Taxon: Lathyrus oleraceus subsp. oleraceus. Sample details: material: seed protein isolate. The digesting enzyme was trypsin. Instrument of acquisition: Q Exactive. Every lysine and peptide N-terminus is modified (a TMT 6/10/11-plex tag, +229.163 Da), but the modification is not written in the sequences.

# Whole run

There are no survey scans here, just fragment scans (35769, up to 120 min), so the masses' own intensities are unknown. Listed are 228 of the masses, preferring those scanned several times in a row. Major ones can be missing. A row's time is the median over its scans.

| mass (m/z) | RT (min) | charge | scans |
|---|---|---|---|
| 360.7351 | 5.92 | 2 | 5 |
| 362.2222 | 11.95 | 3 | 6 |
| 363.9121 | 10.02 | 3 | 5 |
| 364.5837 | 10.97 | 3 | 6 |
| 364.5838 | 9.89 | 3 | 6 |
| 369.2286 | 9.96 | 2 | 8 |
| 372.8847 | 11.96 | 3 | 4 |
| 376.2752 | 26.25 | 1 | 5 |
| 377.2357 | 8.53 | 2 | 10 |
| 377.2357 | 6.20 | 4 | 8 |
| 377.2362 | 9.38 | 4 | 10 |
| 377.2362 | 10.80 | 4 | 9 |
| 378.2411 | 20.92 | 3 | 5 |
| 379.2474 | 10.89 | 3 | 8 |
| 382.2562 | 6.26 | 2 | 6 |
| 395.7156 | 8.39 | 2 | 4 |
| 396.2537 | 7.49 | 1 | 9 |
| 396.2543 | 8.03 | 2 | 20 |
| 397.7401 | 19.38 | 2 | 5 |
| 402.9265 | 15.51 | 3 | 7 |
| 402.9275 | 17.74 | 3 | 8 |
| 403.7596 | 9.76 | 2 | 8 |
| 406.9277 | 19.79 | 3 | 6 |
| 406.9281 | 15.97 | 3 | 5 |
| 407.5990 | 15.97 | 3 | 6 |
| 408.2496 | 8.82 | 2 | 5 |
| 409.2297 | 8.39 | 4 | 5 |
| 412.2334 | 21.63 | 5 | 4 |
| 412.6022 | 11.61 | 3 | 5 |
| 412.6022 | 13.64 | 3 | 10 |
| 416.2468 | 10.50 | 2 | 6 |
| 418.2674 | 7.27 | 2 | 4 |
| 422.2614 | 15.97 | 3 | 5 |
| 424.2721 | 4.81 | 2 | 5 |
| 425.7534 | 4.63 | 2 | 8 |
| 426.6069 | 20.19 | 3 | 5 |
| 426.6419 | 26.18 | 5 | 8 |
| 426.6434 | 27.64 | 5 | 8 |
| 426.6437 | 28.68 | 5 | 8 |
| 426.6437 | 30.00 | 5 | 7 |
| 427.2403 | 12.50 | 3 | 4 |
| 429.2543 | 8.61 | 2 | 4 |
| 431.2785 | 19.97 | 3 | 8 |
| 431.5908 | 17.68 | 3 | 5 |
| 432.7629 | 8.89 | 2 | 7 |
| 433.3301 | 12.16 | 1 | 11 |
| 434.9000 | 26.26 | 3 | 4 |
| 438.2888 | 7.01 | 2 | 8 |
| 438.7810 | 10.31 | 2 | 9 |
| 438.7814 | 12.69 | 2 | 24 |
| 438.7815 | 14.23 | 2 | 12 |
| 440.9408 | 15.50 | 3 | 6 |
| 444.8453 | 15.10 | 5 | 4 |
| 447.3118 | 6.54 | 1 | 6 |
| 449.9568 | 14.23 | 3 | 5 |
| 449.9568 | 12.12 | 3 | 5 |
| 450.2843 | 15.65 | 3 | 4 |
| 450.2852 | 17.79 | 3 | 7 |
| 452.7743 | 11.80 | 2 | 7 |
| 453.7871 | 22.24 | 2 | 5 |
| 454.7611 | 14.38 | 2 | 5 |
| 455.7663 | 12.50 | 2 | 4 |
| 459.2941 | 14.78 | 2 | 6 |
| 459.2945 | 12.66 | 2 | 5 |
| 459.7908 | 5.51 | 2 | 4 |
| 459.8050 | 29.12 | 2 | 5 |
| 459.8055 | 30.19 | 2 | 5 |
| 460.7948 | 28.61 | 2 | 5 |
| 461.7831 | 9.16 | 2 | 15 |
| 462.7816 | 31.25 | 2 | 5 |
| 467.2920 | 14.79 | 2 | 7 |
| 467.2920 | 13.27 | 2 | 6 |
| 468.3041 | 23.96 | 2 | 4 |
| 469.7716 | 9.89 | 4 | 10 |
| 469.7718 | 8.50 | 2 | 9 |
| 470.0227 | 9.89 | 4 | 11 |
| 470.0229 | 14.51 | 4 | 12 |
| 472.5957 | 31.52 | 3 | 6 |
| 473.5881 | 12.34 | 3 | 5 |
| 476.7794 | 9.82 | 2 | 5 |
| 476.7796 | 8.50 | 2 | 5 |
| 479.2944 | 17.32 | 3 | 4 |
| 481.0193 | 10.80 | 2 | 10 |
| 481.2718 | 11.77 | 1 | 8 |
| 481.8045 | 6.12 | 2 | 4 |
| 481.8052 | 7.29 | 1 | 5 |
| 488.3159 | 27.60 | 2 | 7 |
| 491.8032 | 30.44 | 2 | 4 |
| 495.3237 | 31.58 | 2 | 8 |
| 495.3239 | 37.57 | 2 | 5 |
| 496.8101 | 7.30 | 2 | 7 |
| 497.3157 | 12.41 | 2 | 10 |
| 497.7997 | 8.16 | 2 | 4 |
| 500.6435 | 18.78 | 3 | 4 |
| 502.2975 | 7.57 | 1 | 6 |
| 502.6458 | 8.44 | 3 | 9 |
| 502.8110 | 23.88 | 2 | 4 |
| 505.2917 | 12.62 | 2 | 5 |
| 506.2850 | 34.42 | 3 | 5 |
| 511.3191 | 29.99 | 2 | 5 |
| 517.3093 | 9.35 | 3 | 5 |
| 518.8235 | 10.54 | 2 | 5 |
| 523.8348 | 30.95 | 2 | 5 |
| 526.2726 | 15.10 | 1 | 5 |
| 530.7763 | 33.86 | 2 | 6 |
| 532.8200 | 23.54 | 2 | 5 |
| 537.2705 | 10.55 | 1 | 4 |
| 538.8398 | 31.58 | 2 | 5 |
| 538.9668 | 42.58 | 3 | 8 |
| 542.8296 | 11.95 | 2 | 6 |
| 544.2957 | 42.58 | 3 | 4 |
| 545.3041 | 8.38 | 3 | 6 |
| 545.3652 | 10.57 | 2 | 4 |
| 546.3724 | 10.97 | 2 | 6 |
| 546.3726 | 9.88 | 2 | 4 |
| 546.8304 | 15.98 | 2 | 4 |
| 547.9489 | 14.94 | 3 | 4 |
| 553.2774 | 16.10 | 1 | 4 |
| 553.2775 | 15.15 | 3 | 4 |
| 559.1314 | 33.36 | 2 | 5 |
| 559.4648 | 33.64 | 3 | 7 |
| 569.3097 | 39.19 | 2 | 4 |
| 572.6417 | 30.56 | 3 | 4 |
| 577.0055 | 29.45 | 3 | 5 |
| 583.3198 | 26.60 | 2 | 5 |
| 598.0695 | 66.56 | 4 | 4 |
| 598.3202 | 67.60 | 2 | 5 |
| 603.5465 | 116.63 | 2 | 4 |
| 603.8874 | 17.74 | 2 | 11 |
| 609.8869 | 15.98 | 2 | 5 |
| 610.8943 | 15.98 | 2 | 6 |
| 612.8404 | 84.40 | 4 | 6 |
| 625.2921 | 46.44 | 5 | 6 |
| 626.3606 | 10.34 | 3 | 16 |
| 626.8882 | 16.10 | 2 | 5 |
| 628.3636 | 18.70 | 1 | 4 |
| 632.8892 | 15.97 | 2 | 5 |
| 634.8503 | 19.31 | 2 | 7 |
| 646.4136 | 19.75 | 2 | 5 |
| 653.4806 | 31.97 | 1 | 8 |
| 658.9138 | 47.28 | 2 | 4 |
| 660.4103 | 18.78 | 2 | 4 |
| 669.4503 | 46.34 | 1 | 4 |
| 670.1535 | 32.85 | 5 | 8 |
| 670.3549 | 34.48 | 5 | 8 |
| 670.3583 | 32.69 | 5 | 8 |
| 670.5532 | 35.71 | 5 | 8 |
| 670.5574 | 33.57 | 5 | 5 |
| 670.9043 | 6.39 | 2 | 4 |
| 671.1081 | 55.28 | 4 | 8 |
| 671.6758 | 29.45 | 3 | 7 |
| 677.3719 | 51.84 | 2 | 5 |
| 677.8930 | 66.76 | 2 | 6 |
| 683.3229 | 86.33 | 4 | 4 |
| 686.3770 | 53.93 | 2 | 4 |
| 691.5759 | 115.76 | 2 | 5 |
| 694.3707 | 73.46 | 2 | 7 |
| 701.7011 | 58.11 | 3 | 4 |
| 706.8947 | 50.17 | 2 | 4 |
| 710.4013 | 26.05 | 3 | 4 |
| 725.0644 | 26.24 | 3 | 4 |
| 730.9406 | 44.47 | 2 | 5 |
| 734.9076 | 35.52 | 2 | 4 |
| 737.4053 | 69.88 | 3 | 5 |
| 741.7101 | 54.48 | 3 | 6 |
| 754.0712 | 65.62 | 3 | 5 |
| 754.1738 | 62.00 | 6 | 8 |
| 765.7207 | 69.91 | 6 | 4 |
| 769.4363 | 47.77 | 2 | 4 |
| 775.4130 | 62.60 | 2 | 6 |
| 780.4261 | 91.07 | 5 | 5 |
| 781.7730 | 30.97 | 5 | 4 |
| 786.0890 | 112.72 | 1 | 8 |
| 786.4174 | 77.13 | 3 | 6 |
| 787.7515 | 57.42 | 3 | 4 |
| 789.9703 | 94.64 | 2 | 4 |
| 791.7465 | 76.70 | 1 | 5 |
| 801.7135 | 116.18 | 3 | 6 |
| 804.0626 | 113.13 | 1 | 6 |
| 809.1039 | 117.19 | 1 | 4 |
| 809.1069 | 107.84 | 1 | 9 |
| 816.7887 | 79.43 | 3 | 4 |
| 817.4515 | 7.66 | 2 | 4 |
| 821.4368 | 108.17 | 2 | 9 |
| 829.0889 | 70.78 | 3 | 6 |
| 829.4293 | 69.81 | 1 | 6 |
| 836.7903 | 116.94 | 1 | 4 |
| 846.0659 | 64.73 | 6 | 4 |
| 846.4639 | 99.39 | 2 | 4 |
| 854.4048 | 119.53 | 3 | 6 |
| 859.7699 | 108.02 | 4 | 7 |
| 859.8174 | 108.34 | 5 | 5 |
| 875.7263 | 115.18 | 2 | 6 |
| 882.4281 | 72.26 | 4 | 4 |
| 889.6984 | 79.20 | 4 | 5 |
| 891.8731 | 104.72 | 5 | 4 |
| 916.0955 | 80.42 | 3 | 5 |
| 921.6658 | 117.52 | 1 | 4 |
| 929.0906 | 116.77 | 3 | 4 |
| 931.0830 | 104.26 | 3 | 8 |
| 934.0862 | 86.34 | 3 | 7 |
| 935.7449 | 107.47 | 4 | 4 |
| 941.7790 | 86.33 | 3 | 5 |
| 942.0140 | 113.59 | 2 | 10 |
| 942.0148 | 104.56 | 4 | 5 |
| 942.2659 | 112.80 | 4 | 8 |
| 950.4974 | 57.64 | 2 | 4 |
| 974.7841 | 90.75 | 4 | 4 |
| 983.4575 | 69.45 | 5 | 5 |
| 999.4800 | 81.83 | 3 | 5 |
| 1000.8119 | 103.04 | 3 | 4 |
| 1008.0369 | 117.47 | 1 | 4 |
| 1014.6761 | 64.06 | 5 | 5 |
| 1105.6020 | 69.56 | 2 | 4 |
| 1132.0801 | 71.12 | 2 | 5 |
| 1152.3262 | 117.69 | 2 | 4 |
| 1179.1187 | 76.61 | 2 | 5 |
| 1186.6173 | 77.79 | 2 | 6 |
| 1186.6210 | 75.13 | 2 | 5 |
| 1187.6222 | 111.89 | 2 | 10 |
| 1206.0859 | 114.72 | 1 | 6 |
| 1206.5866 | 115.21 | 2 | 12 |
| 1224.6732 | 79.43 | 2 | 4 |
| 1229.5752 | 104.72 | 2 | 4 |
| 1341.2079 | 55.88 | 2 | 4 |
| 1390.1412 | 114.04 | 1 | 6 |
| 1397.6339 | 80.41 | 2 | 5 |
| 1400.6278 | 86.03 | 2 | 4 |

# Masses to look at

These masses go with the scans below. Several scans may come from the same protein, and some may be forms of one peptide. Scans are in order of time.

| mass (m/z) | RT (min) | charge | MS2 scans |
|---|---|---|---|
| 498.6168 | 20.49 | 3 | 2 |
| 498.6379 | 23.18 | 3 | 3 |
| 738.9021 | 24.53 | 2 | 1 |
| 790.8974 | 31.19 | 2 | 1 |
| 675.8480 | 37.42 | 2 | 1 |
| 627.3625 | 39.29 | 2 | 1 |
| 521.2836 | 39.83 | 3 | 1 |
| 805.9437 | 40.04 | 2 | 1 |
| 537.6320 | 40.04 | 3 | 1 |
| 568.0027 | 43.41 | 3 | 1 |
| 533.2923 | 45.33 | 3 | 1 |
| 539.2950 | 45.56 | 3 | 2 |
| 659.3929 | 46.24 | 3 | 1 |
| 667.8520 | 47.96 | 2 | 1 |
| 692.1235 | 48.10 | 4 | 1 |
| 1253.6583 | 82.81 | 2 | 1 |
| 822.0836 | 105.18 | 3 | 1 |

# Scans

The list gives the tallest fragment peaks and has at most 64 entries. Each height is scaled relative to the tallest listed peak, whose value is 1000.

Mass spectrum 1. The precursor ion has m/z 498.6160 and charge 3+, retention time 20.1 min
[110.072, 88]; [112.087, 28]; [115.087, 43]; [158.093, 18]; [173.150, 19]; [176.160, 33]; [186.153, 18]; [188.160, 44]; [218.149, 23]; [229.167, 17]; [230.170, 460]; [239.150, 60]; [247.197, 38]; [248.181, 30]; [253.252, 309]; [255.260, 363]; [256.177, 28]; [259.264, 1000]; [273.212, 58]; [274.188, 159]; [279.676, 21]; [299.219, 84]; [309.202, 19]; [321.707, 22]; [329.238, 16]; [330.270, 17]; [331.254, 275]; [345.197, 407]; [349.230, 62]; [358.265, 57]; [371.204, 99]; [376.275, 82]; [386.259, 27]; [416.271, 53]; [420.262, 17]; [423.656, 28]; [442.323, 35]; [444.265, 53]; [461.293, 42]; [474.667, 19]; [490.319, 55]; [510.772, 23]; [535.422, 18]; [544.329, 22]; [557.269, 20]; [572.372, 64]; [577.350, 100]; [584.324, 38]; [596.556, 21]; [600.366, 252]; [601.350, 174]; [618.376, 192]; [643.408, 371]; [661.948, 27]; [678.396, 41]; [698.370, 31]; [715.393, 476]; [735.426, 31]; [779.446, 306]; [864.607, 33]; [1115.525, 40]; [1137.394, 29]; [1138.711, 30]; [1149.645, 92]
Peak labels:
| m/z | ion |
|---|---|
| 112.087 | R-NH3 immonium |
| 230.170 | tag ion |
| 345.197 | b1 |
| 358.265 | y1-H2O |
| 371.204 | int(VRD) |
| 376.275 | y1 |
| 416.271 | a2 |
| 444.265 | b2 |
| 490.319 | y2 |
| 572.372 | a3 |
| 577.350 | y3 |
| 600.366 | b3 |
| 678.396 | y4 |
| 698.370 | b4-NH3 |
| 715.393 | b4 |
| 779.446 | y5 |
| 1149.645 | y8 |
Peptide call: DVRDTTSNK
P(correct): 99%
From: Late embryogenesis abundant protein ECP63-like domain-containing protein (KIW84_031478, A0A9D4XRX4)

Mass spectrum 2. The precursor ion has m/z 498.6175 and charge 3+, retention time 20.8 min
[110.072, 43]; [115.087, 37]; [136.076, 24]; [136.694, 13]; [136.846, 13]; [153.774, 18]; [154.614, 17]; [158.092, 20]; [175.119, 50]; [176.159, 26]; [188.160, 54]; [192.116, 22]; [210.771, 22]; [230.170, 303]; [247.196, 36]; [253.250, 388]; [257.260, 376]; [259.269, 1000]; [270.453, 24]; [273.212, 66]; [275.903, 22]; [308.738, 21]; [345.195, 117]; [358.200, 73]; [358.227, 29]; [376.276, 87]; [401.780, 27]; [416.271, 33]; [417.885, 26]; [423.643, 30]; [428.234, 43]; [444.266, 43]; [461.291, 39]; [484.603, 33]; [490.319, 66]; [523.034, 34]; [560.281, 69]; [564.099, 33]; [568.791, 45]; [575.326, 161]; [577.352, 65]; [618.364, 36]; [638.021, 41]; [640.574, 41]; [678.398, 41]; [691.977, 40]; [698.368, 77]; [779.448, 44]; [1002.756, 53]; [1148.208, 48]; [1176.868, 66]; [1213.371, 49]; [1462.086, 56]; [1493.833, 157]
The same precursor as scan 1. Recurring here: that scan's b1, b2, y1, y2, y3, y4 and y5.
Peak labels:
| m/z | ion |
|---|---|
| 230.170 | tag ion |
| 345.195 | b1 |
| 358.200 | b4^2+ |
| 376.276 | y1 |
| 416.271 | a2 |
| 444.266 | b2 |
| 490.319 | y2 |
| 575.326 | y8^2+ |
| 577.352 | y3 |
| 678.398 | y4 |
| 698.368 | b4-NH3 |
| 779.448 | y5 |
| 1493.833 | prec |
Peptide call: DVRDTTSNK
P(correct): 99%
From: Late embryogenesis abundant protein ECP63-like domain-containing protein (KIW84_031478, A0A9D4XRX4)

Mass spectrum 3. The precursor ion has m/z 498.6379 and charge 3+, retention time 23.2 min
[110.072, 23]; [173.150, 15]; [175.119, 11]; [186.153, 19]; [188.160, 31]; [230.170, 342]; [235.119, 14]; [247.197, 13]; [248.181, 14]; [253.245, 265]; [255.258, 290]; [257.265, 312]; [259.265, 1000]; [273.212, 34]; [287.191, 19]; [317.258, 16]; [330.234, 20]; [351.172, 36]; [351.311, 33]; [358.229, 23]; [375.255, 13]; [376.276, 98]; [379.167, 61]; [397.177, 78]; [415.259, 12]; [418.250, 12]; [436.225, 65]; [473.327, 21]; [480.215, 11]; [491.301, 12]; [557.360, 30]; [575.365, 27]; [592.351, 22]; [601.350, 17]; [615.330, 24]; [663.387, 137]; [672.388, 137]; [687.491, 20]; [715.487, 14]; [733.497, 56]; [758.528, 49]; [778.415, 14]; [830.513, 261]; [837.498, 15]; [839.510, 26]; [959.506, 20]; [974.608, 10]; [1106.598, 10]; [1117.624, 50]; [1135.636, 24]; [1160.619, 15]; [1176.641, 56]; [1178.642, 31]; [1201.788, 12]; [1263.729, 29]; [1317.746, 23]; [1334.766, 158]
Peak labels:
| m/z | ion |
|---|---|
| 230.170 | tag ion |
| 287.191 | b1 |
| 330.234 | a2 |
| 358.229 | b2 |
| 376.276 | y1 |
| 491.301 | y2 |
| 592.351 | y3 |
| 663.387 | y4 |
| 687.491 | a3 |
| 715.487 | b3 |
| 778.415 | y5 |
| 830.513 | b4 |
| 1117.624 | b7 |
Peptide call: GAKDATDK at M+1
P(correct): 99%
From: Late embryogenesis abundant protein ECP63-like domain-containing protein (KIW84_031478, A0A9D4XRX4)

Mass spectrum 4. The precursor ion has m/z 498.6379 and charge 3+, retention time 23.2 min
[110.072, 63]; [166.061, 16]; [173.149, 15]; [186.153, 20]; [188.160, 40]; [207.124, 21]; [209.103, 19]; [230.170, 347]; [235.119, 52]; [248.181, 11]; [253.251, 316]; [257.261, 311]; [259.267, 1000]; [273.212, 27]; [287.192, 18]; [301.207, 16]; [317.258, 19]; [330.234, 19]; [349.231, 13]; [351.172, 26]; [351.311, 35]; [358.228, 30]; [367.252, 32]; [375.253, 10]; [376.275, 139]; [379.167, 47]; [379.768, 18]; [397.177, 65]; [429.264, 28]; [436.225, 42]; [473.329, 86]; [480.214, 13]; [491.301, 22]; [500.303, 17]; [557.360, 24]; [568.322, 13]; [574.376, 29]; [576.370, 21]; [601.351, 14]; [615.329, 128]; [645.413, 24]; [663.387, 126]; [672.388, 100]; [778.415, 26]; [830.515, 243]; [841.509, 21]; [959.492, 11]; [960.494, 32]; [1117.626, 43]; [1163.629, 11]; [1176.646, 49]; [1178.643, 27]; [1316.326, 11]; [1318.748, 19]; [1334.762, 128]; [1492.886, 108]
Peak labels:
| m/z | ion |
|---|---|
| 230.170 | tag ion |
| 287.192 | b1 |
| 330.234 | a2 |
| 358.228 | b2 |
| 376.275 | y1 |
| 491.301 | y2 |
| 663.387 | y4 |
| 778.415 | y5 |
| 830.515 | b4 |
| 1117.626 | b7 |
| 1492.886 | prec |
Peptide call: GAKDATDK at M+1
P(correct): 99%
From: Late embryogenesis abundant protein ECP63-like domain-containing protein (KIW84_031478, A0A9D4XRX4)

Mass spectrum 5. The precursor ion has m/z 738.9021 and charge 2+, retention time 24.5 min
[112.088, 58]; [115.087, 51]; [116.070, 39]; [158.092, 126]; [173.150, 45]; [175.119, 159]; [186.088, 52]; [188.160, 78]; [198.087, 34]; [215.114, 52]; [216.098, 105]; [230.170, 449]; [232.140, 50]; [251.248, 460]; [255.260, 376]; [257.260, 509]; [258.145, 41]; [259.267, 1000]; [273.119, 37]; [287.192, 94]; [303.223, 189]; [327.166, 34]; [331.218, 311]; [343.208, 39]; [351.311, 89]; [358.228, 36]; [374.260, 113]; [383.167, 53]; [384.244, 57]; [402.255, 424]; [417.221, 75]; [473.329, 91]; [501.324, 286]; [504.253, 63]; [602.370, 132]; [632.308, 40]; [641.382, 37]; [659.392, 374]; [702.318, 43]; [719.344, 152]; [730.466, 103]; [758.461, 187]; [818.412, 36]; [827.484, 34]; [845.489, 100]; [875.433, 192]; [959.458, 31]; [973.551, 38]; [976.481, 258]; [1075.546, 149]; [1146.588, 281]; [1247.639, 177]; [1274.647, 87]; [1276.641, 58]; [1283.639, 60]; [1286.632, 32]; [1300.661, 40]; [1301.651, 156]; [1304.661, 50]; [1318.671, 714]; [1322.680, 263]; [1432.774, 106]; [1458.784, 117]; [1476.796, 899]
Peak labels:
| m/z | ion |
|---|---|
| 112.088 | R-NH3 immonium |
| 158.092 | y1-NH3 |
| 175.119 | y1 |
| 215.114 | y2-NH3 |
| 230.170 | tag ion |
| 232.140 | y2 |
| 258.145 | int(VTG) |
| 273.119 | int(QSG) |
| 303.223 | a1 |
| 331.218 | b1 |
| 374.260 | a2 |
| 384.244 | b2-H2O |
| 402.255 | b2 |
| 417.221 | y4 |
| 473.329 | a3 |
| 501.324 | b3 |
| 504.253 | y5 |
| 602.370 | b4 |
| 632.308 | y6 |
| 641.382 | b5-H2O |
| 659.392 | b5 |
| 702.318 | y7-NH3 |
| 719.344 | y7 |
| 730.466 | a6 |
| 758.461 | b6 |
| 818.412 | y8 |
| 827.484 | b7-H2O |
| 845.489 | b7 |
| 875.433 | y9 |
| 959.458 | y10-NH3 |
| 973.551 | b8 |
| 976.481 | y10 |
| 1075.546 | y11 |
| 1146.588 | y12 |
| 1476.796 | prec |
Peptide call: TAVTGVSQSGQGR
P(correct): 99%
From: Late embryogenesis abundant protein ECP63-like domain-containing protein (KIW84_031478, A0A9D4XRX4)

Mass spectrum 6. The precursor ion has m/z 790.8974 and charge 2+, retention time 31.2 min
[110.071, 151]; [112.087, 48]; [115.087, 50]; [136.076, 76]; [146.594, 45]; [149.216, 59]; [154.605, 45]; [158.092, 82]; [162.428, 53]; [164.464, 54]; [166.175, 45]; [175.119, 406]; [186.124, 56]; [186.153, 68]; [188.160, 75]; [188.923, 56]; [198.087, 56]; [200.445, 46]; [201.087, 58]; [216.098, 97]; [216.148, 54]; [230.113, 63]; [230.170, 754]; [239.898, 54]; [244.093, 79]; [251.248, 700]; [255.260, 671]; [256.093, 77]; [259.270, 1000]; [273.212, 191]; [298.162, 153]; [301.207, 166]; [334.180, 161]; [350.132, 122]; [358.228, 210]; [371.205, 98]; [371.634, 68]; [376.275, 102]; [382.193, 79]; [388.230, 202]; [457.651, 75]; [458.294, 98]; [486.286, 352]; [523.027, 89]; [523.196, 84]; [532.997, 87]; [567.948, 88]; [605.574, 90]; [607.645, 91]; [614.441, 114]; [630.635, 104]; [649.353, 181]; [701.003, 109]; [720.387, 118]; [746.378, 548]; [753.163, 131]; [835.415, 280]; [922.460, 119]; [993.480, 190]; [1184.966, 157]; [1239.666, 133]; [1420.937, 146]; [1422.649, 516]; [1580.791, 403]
Peak labels:
| m/z | ion |
|---|---|
| 112.087 | R-NH3 immonium |
| 136.076 | Y immonium |
| 158.092 | y1-NH3 |
| 175.119 | y1 |
| 230.113 | int(SAA) |
| 230.170 | tag ion |
| 273.212 | a1 |
| 301.207 | b1 |
| 350.132 | int(YAD) |
| 358.228 | b2 |
| 371.205 | y3-NH3 |
| 388.230 | y3 |
| 458.294 | a3 |
| 486.286 | b3 |
| 649.353 | b4 |
| 720.387 | b5 |
| 746.378 | y7 |
| 835.415 | b6 |
| 993.480 | b8 |
| 1580.791 | prec |
Peptide call: AGQYADSAAENVR
P(correct): 99%
From: Late embryogenesis abundant protein ECP63-like domain-containing protein (KIW84_031478, A0A9D4XRX4)

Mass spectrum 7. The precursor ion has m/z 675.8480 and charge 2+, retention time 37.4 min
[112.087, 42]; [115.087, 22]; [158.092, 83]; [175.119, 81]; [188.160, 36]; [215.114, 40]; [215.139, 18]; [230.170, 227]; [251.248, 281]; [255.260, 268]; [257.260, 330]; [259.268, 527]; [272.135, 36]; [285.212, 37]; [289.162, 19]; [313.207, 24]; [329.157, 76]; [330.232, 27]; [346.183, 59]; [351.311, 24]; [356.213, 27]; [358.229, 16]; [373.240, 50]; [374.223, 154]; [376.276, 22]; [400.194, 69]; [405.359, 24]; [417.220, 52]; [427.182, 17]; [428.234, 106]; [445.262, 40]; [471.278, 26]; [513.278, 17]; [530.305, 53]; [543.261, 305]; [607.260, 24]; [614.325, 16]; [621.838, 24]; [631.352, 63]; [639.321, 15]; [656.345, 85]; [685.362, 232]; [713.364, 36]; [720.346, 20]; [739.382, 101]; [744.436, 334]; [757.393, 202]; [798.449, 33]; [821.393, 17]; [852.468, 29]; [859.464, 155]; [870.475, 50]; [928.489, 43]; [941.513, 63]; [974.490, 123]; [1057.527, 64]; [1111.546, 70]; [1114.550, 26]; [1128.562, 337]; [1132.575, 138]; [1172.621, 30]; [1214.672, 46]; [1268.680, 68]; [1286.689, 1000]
Peak labels:
| m/z | ion |
|---|---|
| 112.087 | R-NH3 immonium |
| 158.092 | y1-NH3 |
| 175.119 | y1 |
| 215.114 | y2-NH3 |
| 230.170 | tag ion |
| 272.135 | y3-NH3 |
| 289.162 | y3 |
| 329.157 | y4-NH3 |
| 346.183 | y4 |
| 400.194 | y5-NH3 |
| 417.220 | y5 |
| 428.234 | b2-CH4SO |
| 513.278 | y6-NH3 |
| 530.305 | y6 |
| 543.261 | b3-CH4SO |
| 607.260 | b3 |
| 614.325 | y7-NH3 |
| 631.352 | y7 |
| 656.345 | b4-CH4SO |
| 720.346 | b4 |
| 744.436 | y8 |
| 757.393 | b5-CH4SO |
| 821.393 | b5 |
| 859.464 | y9 |
| 870.475 | b6-CH4SO |
| 941.513 | b7-CH4SO |
| 974.490 | y10 |
Peptide call: M(+15.99)DDLTIAGGGR
P(correct): 99%
From: Late embryogenesis abundant protein ECP63-like domain-containing protein (KIW84_031478, A0A9D4XRX4)

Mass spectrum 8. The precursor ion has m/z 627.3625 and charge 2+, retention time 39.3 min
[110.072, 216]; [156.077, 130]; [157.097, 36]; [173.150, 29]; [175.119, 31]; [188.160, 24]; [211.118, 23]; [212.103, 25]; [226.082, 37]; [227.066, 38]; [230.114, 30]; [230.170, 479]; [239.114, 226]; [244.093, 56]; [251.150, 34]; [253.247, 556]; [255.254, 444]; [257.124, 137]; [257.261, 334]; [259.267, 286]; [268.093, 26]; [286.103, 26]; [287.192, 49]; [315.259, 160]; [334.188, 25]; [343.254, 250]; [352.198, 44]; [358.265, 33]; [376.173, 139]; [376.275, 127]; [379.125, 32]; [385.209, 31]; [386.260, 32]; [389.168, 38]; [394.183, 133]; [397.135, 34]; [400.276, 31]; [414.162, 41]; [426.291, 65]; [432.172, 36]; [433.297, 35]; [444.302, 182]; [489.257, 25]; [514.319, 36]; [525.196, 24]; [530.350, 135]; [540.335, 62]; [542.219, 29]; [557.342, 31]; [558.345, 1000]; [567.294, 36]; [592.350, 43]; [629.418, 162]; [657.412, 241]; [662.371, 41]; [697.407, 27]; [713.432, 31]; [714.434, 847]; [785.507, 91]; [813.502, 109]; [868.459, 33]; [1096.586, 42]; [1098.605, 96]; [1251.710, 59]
Peak labels:
| m/z | ion |
|---|---|
| 230.170 | tag ion |
| 287.192 | b1 |
| 352.198 | y4-H2O^2+ |
| 358.265 | a2 |
| 376.275 | y1 |
| 386.260 | b2 |
| 592.350 | y3 |
| 662.371 | b4 |
| 868.459 | y5 |
Peptide call: GVFESEK
P(correct): 30%
Lower-ranked matches: anything else, probability 70%
From: HMA domain-containing protein (KIW84_070971, A0A9D4VHU7), if the peptide is right

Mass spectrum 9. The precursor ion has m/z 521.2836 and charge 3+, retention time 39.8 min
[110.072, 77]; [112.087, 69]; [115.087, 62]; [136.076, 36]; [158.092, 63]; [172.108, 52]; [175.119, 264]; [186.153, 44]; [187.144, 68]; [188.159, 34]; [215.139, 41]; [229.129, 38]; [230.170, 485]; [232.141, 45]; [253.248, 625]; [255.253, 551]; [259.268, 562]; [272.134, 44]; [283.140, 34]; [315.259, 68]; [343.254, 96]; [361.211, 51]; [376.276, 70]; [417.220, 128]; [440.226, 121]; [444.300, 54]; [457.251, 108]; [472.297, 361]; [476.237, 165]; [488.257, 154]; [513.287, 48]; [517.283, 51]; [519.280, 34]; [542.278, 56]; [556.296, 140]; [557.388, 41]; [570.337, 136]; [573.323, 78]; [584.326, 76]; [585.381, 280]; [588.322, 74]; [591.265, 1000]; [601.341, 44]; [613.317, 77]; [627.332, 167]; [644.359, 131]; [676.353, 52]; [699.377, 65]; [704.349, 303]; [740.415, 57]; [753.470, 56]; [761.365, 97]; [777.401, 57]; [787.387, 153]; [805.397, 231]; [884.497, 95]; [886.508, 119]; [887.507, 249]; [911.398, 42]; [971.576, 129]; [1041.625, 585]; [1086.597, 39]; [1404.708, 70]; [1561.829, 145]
Peak labels:
| m/z | ion |
|---|---|
| 112.087 | R-NH3 immonium |
| 158.092 | y1-NH3 |
| 175.119 | y1 |
| 230.170 | tag ion |
| 232.141 | y2 |
| 361.211 | b1 |
| 476.237 | b2 |
| 556.296 | y6-NH3 |
| 573.323 | y6 |
| 591.265 | b3 |
| 627.332 | y7-NH3 |
| 644.359 | y7 |
| 676.353 | a4 |
| 704.349 | b4 |
| 740.415 | y8-NH3 |
| 777.401 | a5 |
| 787.387 | b5-H2O |
| 805.397 | b5 |
| 971.576 | y10 |
| 1086.597 | y11 |
| 1561.829 | prec |
Peptide call: MDDLTIAGGGR(+14.02)GR
P(correct): 85%
Lower-ranked matches: anything else, probability 15%
From: Late embryogenesis abundant protein ECP63-like domain-containing protein (KIW84_031478, A0A9D4XRX4)

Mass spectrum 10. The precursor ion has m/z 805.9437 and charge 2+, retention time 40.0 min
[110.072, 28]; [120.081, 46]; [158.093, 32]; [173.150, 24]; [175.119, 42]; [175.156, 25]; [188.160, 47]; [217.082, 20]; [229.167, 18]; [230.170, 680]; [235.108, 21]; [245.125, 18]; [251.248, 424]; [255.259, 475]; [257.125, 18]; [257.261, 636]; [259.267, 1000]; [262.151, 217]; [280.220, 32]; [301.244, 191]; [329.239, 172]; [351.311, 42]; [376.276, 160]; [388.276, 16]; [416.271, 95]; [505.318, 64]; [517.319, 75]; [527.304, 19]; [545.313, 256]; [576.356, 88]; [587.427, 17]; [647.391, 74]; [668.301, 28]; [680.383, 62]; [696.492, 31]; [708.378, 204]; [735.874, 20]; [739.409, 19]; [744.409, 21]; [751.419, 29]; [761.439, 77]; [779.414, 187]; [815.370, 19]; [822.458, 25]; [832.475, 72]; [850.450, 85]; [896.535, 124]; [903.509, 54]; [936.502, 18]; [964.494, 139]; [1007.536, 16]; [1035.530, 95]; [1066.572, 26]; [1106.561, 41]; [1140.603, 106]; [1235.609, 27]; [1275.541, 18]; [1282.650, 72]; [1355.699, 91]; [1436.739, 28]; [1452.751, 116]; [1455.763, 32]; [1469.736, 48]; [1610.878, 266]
Peak labels:
| m/z | ion |
|---|---|
| 230.170 | tag ion |
| 257.125 | int(AAN) |
| 301.244 | a1 |
| 329.239 | b1 |
| 376.276 | y1 |
| 388.276 | a2 |
| 416.271 | b2 |
| 505.318 | y2 |
| 517.319 | a3 |
| 527.304 | b3-H2O |
| 545.313 | b3 |
| 576.356 | y3 |
| 647.391 | y4 |
| 680.383 | a4 |
| 708.378 | b4 |
| 744.409 | y5-NH3 |
| 751.419 | a5 |
| 761.439 | y5 |
| 779.414 | b5 |
| 822.458 | a6 |
| 832.475 | y6 |
| 850.450 | b6 |
| 903.509 | y7 |
| 936.502 | a7 |
| 964.494 | b7 |
| 1007.536 | a8 |
| 1035.530 | b8 |
| 1066.572 | y8 |
| 1106.561 | b9 |
| 1235.609 | b10 |
| 1282.650 | y10 |
| 1610.878 | prec |
Peptide call: VSEYAANAAEK
P(correct): 99%
From: Late embryogenesis abundant protein ECP63-like domain-containing protein (KIW84_031478, A0A9D4XRX4)
Probable second peptide in the scan: KHGDEDTNNMFSGFDSR (3+), giving y1 175.119, y2 262.151, y6 668.301, y7 815.370, b4 896.535, b6 1140.603, y11 1275.541, b8 1355.699, b9 1469.736

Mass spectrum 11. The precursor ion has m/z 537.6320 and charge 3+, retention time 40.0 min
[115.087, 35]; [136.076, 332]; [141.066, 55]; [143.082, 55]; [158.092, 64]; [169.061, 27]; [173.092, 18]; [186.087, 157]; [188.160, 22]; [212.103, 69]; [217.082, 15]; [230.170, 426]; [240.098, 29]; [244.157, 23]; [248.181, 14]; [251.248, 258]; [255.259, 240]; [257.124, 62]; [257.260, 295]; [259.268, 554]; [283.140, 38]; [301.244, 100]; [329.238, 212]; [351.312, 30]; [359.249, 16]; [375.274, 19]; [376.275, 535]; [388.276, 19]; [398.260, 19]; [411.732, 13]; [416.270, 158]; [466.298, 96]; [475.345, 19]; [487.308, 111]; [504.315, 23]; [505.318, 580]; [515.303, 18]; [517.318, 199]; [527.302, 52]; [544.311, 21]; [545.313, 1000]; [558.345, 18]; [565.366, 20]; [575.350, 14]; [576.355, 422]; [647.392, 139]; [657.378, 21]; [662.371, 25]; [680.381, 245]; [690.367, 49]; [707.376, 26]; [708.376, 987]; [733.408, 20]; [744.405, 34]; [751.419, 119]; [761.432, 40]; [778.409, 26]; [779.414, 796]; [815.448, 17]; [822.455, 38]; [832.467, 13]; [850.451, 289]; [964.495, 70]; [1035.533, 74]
Same neutral mass as scan 10, in a different charge state and at about the same time. Recurring here: that scan's b7, b8, y1, y2, y3, y4, y5 and y6.
Peak labels:
| m/z | ion |
|---|---|
| 115.087 | int(AA-CO) |
| 136.076 | Y immonium |
| 143.082 | int(AA) |
| 158.092 | int(AN-CO) |
| 186.087 | int(AN) |
| 217.082 | int(SE) |
| 230.170 | tag ion |
| 244.157 | y2-H2O^2+ |
| 257.124 | int(AAN) |
| 301.244 | a1 |
| 329.238 | b1 |
| 359.249 | y1-NH3 |
| 376.275 | y1 |
| 388.276 | a2 |
| 398.260 | b2-H2O |
| 416.270 | b2 |
| 487.308 | y2-H2O |
| 505.318 | y2 |
| 517.318 | a3 |
| 527.302 | b3-H2O |
| 545.313 | b3 |
| 558.345 | y3-H2O |
| 576.355 | y3 |
| 647.392 | y4 |
| 680.381 | a4 |
| 690.367 | b4-H2O |
| 708.376 | b4 |
| 744.405 | y5-NH3 |
| 751.419 | a5 |
| 761.432 | y5 |
| 779.414 | b5 |
| 815.448 | y6-NH3 |
| 822.455 | a6 |
| 832.467 | y6 |
| 850.451 | b6 |
| 964.495 | b7 |
| 1035.533 | b8 |
Peptide call: VSEYAANAAEK
P(correct): 99%
From: Late embryogenesis abundant protein ECP63-like domain-containing protein (KIW84_031478, A0A9D4XRX4)

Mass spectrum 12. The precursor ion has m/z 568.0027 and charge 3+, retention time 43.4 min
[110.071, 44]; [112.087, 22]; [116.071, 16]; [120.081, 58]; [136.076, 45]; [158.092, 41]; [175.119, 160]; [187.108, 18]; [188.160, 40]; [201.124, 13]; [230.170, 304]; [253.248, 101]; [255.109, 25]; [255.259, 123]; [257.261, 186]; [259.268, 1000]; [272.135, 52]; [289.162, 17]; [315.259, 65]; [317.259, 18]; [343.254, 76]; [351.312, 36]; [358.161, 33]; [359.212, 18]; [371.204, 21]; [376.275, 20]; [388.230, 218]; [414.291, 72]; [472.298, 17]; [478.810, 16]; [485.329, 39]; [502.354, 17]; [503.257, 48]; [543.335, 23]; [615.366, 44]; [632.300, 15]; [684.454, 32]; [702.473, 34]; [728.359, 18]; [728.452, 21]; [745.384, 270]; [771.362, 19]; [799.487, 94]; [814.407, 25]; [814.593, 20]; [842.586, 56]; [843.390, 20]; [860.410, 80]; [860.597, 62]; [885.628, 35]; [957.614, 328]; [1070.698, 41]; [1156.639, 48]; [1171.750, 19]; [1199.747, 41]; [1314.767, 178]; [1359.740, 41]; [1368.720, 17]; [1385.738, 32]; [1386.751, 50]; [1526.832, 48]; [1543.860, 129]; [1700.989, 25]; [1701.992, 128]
Peak labels:
| m/z | ion |
|---|---|
| 112.087 | R-NH3 immonium |
| 158.092 | y1-NH3 |
| 175.119 | y1 |
| 230.170 | tag ion |
| 272.135 | y2-NH3 |
| 289.162 | y2 |
| 315.259 | a1 |
| 343.254 | b1 |
| 358.161 | int(DLE) |
| 371.204 | y3-NH3 |
| 388.230 | y3 |
| 414.291 | b2 |
| 485.329 | b3 |
| 503.257 | y4 |
| 615.366 | int(AAKD) |
| 632.300 | y5 |
| 728.359 | y6-NH3 |
| 745.384 | y6 |
| 814.593 | a4 |
| 842.586 | b4 |
| 843.390 | y7-NH3 |
| 860.410 | y7 |
| 957.614 | b5 |
| 1070.698 | b6 |
| 1171.750 | a7 |
| 1199.747 | b7 |
| 1314.767 | b8 |
| 1359.740 | y10 |
| 1701.992 | prec |
Peptide call: LAAKDLEDVNR
P(correct): 99%
From: Late embryogenesis abundant protein ECP63-like domain-containing protein (KIW84_031478, A0A9D4XRX4)

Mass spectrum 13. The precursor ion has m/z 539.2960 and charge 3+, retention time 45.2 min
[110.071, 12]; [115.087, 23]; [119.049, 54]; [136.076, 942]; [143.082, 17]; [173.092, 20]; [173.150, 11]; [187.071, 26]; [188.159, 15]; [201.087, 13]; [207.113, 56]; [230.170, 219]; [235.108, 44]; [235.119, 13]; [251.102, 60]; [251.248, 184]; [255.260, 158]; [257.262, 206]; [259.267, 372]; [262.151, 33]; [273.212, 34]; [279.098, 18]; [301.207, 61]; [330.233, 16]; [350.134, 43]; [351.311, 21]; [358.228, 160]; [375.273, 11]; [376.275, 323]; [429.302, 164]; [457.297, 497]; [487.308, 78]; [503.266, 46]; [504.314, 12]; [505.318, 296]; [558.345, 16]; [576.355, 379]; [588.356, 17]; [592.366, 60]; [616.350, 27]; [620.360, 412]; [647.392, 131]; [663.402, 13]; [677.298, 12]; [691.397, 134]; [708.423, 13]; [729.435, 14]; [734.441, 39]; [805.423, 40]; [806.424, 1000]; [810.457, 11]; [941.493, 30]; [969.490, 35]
Peak labels:
| m/z | ion |
|---|---|
| 115.087 | int(AA-CO) |
| 136.076 | Y immonium |
| 143.082 | int(AA) |
| 173.092 | int(AE-CO) |
| 187.071 | int(AD) |
| 201.087 | int(AE) |
| 207.113 | int(YA-CO) |
| 230.170 | tag ion |
| 235.108 | int(YA) |
| 251.102 | int(DY-CO) |
| 273.212 | a1 |
| 279.098 | int(DY) |
| 301.207 | b1 |
| 330.233 | a2 |
| 350.134 | int(YAD) |
| 358.228 | b2 |
| 376.275 | y1 |
| 429.302 | a3 |
| 457.297 | b3 |
| 487.308 | y2-H2O |
| 505.318 | y2 |
| 558.345 | y3-H2O |
| 576.355 | y3 |
| 592.366 | a4 |
| 620.360 | b4 |
| 647.392 | y4 |
| 663.402 | a5 |
| 691.397 | b5 |
| 806.424 | b6 |
| 810.457 | y5 |
| 941.493 | a7 |
| 969.490 | b7 |
Peptide call: AGVYADYAAEK
P(correct): 99%
From: Late embryogenesis abundant protein ECP63-like domain-containing protein (KIW84_031478, A0A9D4XRX4)

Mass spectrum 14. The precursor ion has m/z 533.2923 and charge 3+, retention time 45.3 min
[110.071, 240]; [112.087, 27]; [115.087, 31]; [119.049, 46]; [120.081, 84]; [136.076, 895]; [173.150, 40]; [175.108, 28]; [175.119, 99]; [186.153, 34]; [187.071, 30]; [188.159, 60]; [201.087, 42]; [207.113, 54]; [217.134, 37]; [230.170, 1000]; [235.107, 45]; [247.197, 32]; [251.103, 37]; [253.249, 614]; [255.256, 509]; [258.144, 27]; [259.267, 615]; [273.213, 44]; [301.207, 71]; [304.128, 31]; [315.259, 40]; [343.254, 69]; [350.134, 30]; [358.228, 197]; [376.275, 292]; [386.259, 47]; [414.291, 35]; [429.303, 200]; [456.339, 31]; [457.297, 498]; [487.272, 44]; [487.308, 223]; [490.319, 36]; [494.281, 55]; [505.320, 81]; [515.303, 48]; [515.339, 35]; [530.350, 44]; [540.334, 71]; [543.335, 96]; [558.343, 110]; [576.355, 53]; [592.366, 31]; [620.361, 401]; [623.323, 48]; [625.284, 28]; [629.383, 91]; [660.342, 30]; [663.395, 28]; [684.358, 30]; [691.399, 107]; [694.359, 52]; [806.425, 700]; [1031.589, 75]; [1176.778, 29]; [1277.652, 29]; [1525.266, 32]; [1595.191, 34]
Peak labels: no assignments
Peptide call: unassigned

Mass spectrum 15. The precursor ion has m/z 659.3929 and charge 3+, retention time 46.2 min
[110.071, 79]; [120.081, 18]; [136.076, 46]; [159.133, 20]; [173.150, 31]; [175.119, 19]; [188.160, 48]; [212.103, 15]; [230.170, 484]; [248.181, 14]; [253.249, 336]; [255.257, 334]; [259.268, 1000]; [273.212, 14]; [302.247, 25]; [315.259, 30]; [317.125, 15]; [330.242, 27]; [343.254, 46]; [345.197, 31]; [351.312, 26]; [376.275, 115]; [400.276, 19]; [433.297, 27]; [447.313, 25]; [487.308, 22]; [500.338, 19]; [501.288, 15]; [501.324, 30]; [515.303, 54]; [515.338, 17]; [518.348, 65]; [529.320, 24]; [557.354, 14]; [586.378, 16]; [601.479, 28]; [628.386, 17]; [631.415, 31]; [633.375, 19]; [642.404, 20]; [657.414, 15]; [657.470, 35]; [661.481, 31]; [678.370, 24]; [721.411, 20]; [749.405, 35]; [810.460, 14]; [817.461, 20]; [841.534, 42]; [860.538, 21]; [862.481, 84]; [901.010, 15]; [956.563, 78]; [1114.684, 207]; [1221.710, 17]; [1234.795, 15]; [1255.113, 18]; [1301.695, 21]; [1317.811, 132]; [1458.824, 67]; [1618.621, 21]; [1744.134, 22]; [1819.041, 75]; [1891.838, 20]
Peak labels:
| m/z | ion |
|---|---|
| 230.170 | tag ion |
| 315.259 | a1 |
| 343.254 | b1 |
| 376.275 | y1 |
| 400.276 | b2 |
| 447.313 | y2 |
| 500.338 | b5^2+ |
| 501.324 | a3 |
| 518.348 | y3 |
| 529.320 | b3 |
| 633.375 | y4 |
| 642.404 | b4 |
| 721.411 | b10-NH3^2+ |
| 817.461 | y12^2+ |
| 862.481 | y7 |
| 1114.684 | b6 |
| 1458.824 | b10 |
Peptide call: LGELKDSAADAAK
P(correct): 99%
From: Late embryogenesis abundant protein ECP63-like domain-containing protein (KIW84_031478, A0A9D4XRX4)

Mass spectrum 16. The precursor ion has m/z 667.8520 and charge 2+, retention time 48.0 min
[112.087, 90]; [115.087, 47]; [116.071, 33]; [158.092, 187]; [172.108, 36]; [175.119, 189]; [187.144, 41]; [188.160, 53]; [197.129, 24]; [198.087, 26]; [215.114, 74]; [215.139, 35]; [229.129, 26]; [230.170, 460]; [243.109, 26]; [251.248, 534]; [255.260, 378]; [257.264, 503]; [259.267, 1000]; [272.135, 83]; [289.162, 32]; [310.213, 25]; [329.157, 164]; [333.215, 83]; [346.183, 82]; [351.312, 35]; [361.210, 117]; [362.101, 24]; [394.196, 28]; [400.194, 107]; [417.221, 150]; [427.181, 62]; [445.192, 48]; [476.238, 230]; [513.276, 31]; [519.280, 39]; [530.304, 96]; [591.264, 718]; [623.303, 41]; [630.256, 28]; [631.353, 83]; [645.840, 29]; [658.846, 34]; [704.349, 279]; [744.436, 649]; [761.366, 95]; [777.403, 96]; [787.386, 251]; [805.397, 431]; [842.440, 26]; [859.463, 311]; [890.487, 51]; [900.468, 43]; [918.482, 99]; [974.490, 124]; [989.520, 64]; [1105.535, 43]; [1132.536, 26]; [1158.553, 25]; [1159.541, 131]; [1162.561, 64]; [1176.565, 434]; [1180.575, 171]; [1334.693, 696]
Against scan 7, this peptide measures about 15.99 Da lighter. The peaks in common include that scan's y3, y4, y5, y6, y7, y8, y9 and y10. Shifted by that mass: scan 7's b3 to 591.264, b4 to 704.349, b5 to 805.397.
Peak labels:
| m/z | ion |
|---|---|
| 112.087 | R-NH3 immonium |
| 158.092 | y1-NH3 |
| 175.119 | y1 |
| 187.144 | int(LT-CO) |
| 197.129 | int(LT-H2O) |
| 215.114 | y2-NH3 |
| 215.139 | int(LT) |
| 230.170 | tag ion |
| 243.109 | int(AGGG) |
| 272.135 | y3-NH3 |
| 289.162 | y3 |
| 329.157 | y4-NH3 |
| 333.215 | a1 |
| 346.183 | y4 |
| 361.210 | b1 |
| 400.194 | y5-NH3 |
| 417.221 | y5 |
| 445.192 | int(DDLT) |
| 476.238 | b2 |
| 513.276 | y6-NH3 |
| 530.304 | y6 |
| 591.264 | b3 |
| 631.353 | y7 |
| 658.846 | prec-H2O^2+ |
| 704.349 | b4 |
| 744.436 | y8 |
| 777.403 | a5 |
| 787.386 | b5-H2O |
| 805.397 | b5 |
| 842.440 | y9-NH3 |
| 859.463 | y9 |
| 890.487 | a6 |
| 900.468 | b6-H2O |
| 918.482 | b6 |
| 974.490 | y10 |
| 989.520 | b7 |
| 1334.693 | prec |
Peptide call: MDDLTIAGGGR
P(correct): 99%
From: Late embryogenesis abundant protein ECP63-like domain-containing protein (KIW84_031478, A0A9D4XRX4)

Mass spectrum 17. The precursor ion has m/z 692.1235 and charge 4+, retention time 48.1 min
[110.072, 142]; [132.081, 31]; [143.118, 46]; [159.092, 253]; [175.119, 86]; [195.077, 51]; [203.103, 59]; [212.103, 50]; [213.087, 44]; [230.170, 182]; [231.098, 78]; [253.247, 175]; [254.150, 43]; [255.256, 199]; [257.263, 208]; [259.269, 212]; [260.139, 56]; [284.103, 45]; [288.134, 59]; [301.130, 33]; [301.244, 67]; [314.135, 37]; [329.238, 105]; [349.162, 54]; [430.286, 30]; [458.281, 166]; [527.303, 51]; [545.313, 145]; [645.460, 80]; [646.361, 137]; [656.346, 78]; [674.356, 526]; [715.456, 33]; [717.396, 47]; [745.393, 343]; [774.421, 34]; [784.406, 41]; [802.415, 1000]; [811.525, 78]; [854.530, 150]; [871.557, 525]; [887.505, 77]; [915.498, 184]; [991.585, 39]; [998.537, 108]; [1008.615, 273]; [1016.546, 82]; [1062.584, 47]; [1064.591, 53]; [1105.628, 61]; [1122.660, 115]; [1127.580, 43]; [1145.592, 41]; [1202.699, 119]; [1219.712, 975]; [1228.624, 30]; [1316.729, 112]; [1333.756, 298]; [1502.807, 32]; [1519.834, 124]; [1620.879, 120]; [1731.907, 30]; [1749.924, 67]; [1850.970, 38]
Peak labels:
| m/z | ion |
|---|---|
| 175.119 | y1 |
| 230.170 | tag ion |
| 430.286 | a2 |
| 458.281 | b2 |
| 527.303 | y4-H2O |
| 545.313 | y4 |
| 656.346 | y5-NH3 |
| 784.406 | b4 |
| 802.415 | y6 |
| 915.498 | y7 |
| 1145.592 | y19-H2O^2+ |
| 1850.970 | b14 |
Peptide call: DIYYIPDLSNNLLSIEQLQER
P(correct): 40%
Lower-ranked matches: anything else, probability 60%
From: Zinc finger, CCHC-type (KIW84_051559, A0A9D4WMY9), if the peptide is right

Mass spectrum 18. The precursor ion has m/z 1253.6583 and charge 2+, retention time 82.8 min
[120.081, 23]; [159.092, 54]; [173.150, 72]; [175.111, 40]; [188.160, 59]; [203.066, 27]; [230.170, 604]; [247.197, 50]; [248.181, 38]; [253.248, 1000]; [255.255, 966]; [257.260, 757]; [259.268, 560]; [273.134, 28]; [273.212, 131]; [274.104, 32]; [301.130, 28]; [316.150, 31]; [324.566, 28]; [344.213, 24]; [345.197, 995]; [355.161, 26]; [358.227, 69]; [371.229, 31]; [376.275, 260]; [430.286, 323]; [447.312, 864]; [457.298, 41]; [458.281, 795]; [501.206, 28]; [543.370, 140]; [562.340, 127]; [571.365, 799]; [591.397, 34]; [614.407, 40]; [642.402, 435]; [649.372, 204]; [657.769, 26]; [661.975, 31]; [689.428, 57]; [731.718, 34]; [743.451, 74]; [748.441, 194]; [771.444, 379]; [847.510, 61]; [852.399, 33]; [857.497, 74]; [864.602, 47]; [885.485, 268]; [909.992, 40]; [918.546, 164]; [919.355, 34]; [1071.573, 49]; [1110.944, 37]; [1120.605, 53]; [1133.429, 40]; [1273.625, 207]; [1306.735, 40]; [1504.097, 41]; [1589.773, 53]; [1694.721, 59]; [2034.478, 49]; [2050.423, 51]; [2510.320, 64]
Peak labels:
| m/z | ion |
|---|---|
| 159.092 | W immonium |
| 203.066 | int(SD) |
| 230.170 | tag ion |
| 273.134 | int(NW-CO) |
| 274.104 | int(SDA) |
| 301.130 | int(NW) |
| 316.150 | int(SDI) |
| 345.197 | b1 |
| 376.275 | y1 |
| 430.286 | a2 |
| 447.312 | y2 |
| 458.281 | b2 |
| 501.206 | int(AENW) |
| 543.370 | a3 |
| 562.340 | y3 |
| 571.365 | b3 |
| 614.407 | a4 |
| 642.402 | b4 |
| 649.372 | y4 |
| 743.451 | a5 |
| 748.441 | y5 |
| 771.444 | b5 |
| 847.510 | y6 |
| 857.497 | a6 |
| 885.485 | b6 |
| 918.546 | y7 |
| 1071.573 | b7 |
| 1120.605 | y9 |
| 1273.625 | b9 |
Peptide call: DLLAENWSDISDAVVSDAK
P(correct): 99%
From: Succinate dehydrogenase subunit 5, mitochondrial (KIW84_060315, A0A9D5A0T2)

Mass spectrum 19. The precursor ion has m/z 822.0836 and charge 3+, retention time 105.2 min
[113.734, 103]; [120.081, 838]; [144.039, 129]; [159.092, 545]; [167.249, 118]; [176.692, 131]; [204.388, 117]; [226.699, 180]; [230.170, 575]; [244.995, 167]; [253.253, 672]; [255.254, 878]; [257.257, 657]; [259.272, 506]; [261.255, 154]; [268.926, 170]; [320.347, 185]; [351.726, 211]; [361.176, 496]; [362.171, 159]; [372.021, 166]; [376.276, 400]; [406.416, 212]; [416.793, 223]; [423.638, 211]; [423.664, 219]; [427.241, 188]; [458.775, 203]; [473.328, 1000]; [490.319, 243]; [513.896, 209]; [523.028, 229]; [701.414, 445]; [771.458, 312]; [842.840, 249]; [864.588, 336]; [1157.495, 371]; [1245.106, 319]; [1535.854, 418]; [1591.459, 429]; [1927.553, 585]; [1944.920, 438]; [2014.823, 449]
Peak labels: no assignments
Peptide call: none found

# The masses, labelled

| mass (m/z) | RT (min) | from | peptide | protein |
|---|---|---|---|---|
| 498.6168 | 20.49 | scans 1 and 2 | DVRDTTSNK | Late embryogenesis abundant protein ECP63-like domain-containing protein (A0A9D4XRX4) |
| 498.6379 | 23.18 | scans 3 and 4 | GAKDATDK at M+1 | Late embryogenesis abundant protein ECP63-like domain-containing protein (A0A9D4XRX4) |
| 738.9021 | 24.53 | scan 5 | TAVTGVSQSGQGR | Late embryogenesis abundant protein ECP63-like domain-containing protein (A0A9D4XRX4) |
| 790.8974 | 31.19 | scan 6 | AGQYADSAAENVR | Late embryogenesis abundant protein ECP63-like domain-containing protein (A0A9D4XRX4) |
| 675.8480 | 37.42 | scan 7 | M(+15.99)DDLTIAGGGR | Late embryogenesis abundant protein ECP63-like domain-containing protein (A0A9D4XRX4) |
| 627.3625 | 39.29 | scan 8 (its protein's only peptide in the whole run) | GVFESEK (only a guess) | HMA domain-containing protein (A0A9D4VHU7), if the peptide is right (rests on one peptide) |
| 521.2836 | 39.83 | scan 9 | MDDLTIAGGGR(+14.02)GR | Late embryogenesis abundant protein ECP63-like domain-containing protein (A0A9D4XRX4) |
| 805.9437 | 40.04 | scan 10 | VSEYAANAAEK | Late embryogenesis abundant protein ECP63-like domain-containing protein (A0A9D4XRX4) |
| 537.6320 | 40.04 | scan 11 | VSEYAANAAEK | Late embryogenesis abundant protein ECP63-like domain-containing protein (A0A9D4XRX4) |
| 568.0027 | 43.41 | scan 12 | LAAKDLEDVNR | Late embryogenesis abundant protein ECP63-like domain-containing protein (A0A9D4XRX4) |
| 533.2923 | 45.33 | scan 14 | unknown | - |
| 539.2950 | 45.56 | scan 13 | AGVYADYAAEK | Late embryogenesis abundant protein ECP63-like domain-containing protein (A0A9D4XRX4) |
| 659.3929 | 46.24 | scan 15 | LGELKDSAADAAK | Late embryogenesis abundant protein ECP63-like domain-containing protein (A0A9D4XRX4) |
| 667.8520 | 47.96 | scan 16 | MDDLTIAGGGR | Late embryogenesis abundant protein ECP63-like domain-containing protein (A0A9D4XRX4) |
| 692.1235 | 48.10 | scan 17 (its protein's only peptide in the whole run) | DIYYIPDLSNNLLSIEQLQER (only a guess) | Zinc finger, CCHC-type (A0A9D4WMY9), if the peptide is right (rests on one peptide) |
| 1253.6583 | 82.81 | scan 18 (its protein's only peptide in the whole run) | DLLAENWSDISDAVVSDAK | Succinate dehydrogenase subunit 5, mitochondrial (A0A9D5A0T2) (rests on one peptide) |
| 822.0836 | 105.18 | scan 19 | unknown | - |

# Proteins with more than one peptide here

- Scans 1, 2, 3, 4, 5, 6, 7, 9, 10, 11, 12, 13, 15 and 16: 10 peptides of Late embryogenesis abundant protein ECP63-like domain-containing protein (KIW84_031478, A0A9D4XRX4). These scans cover residues 55-65, 116-135, 167-187, 209-219, 319-331, 359-371 and 398-410 of its 426 residues.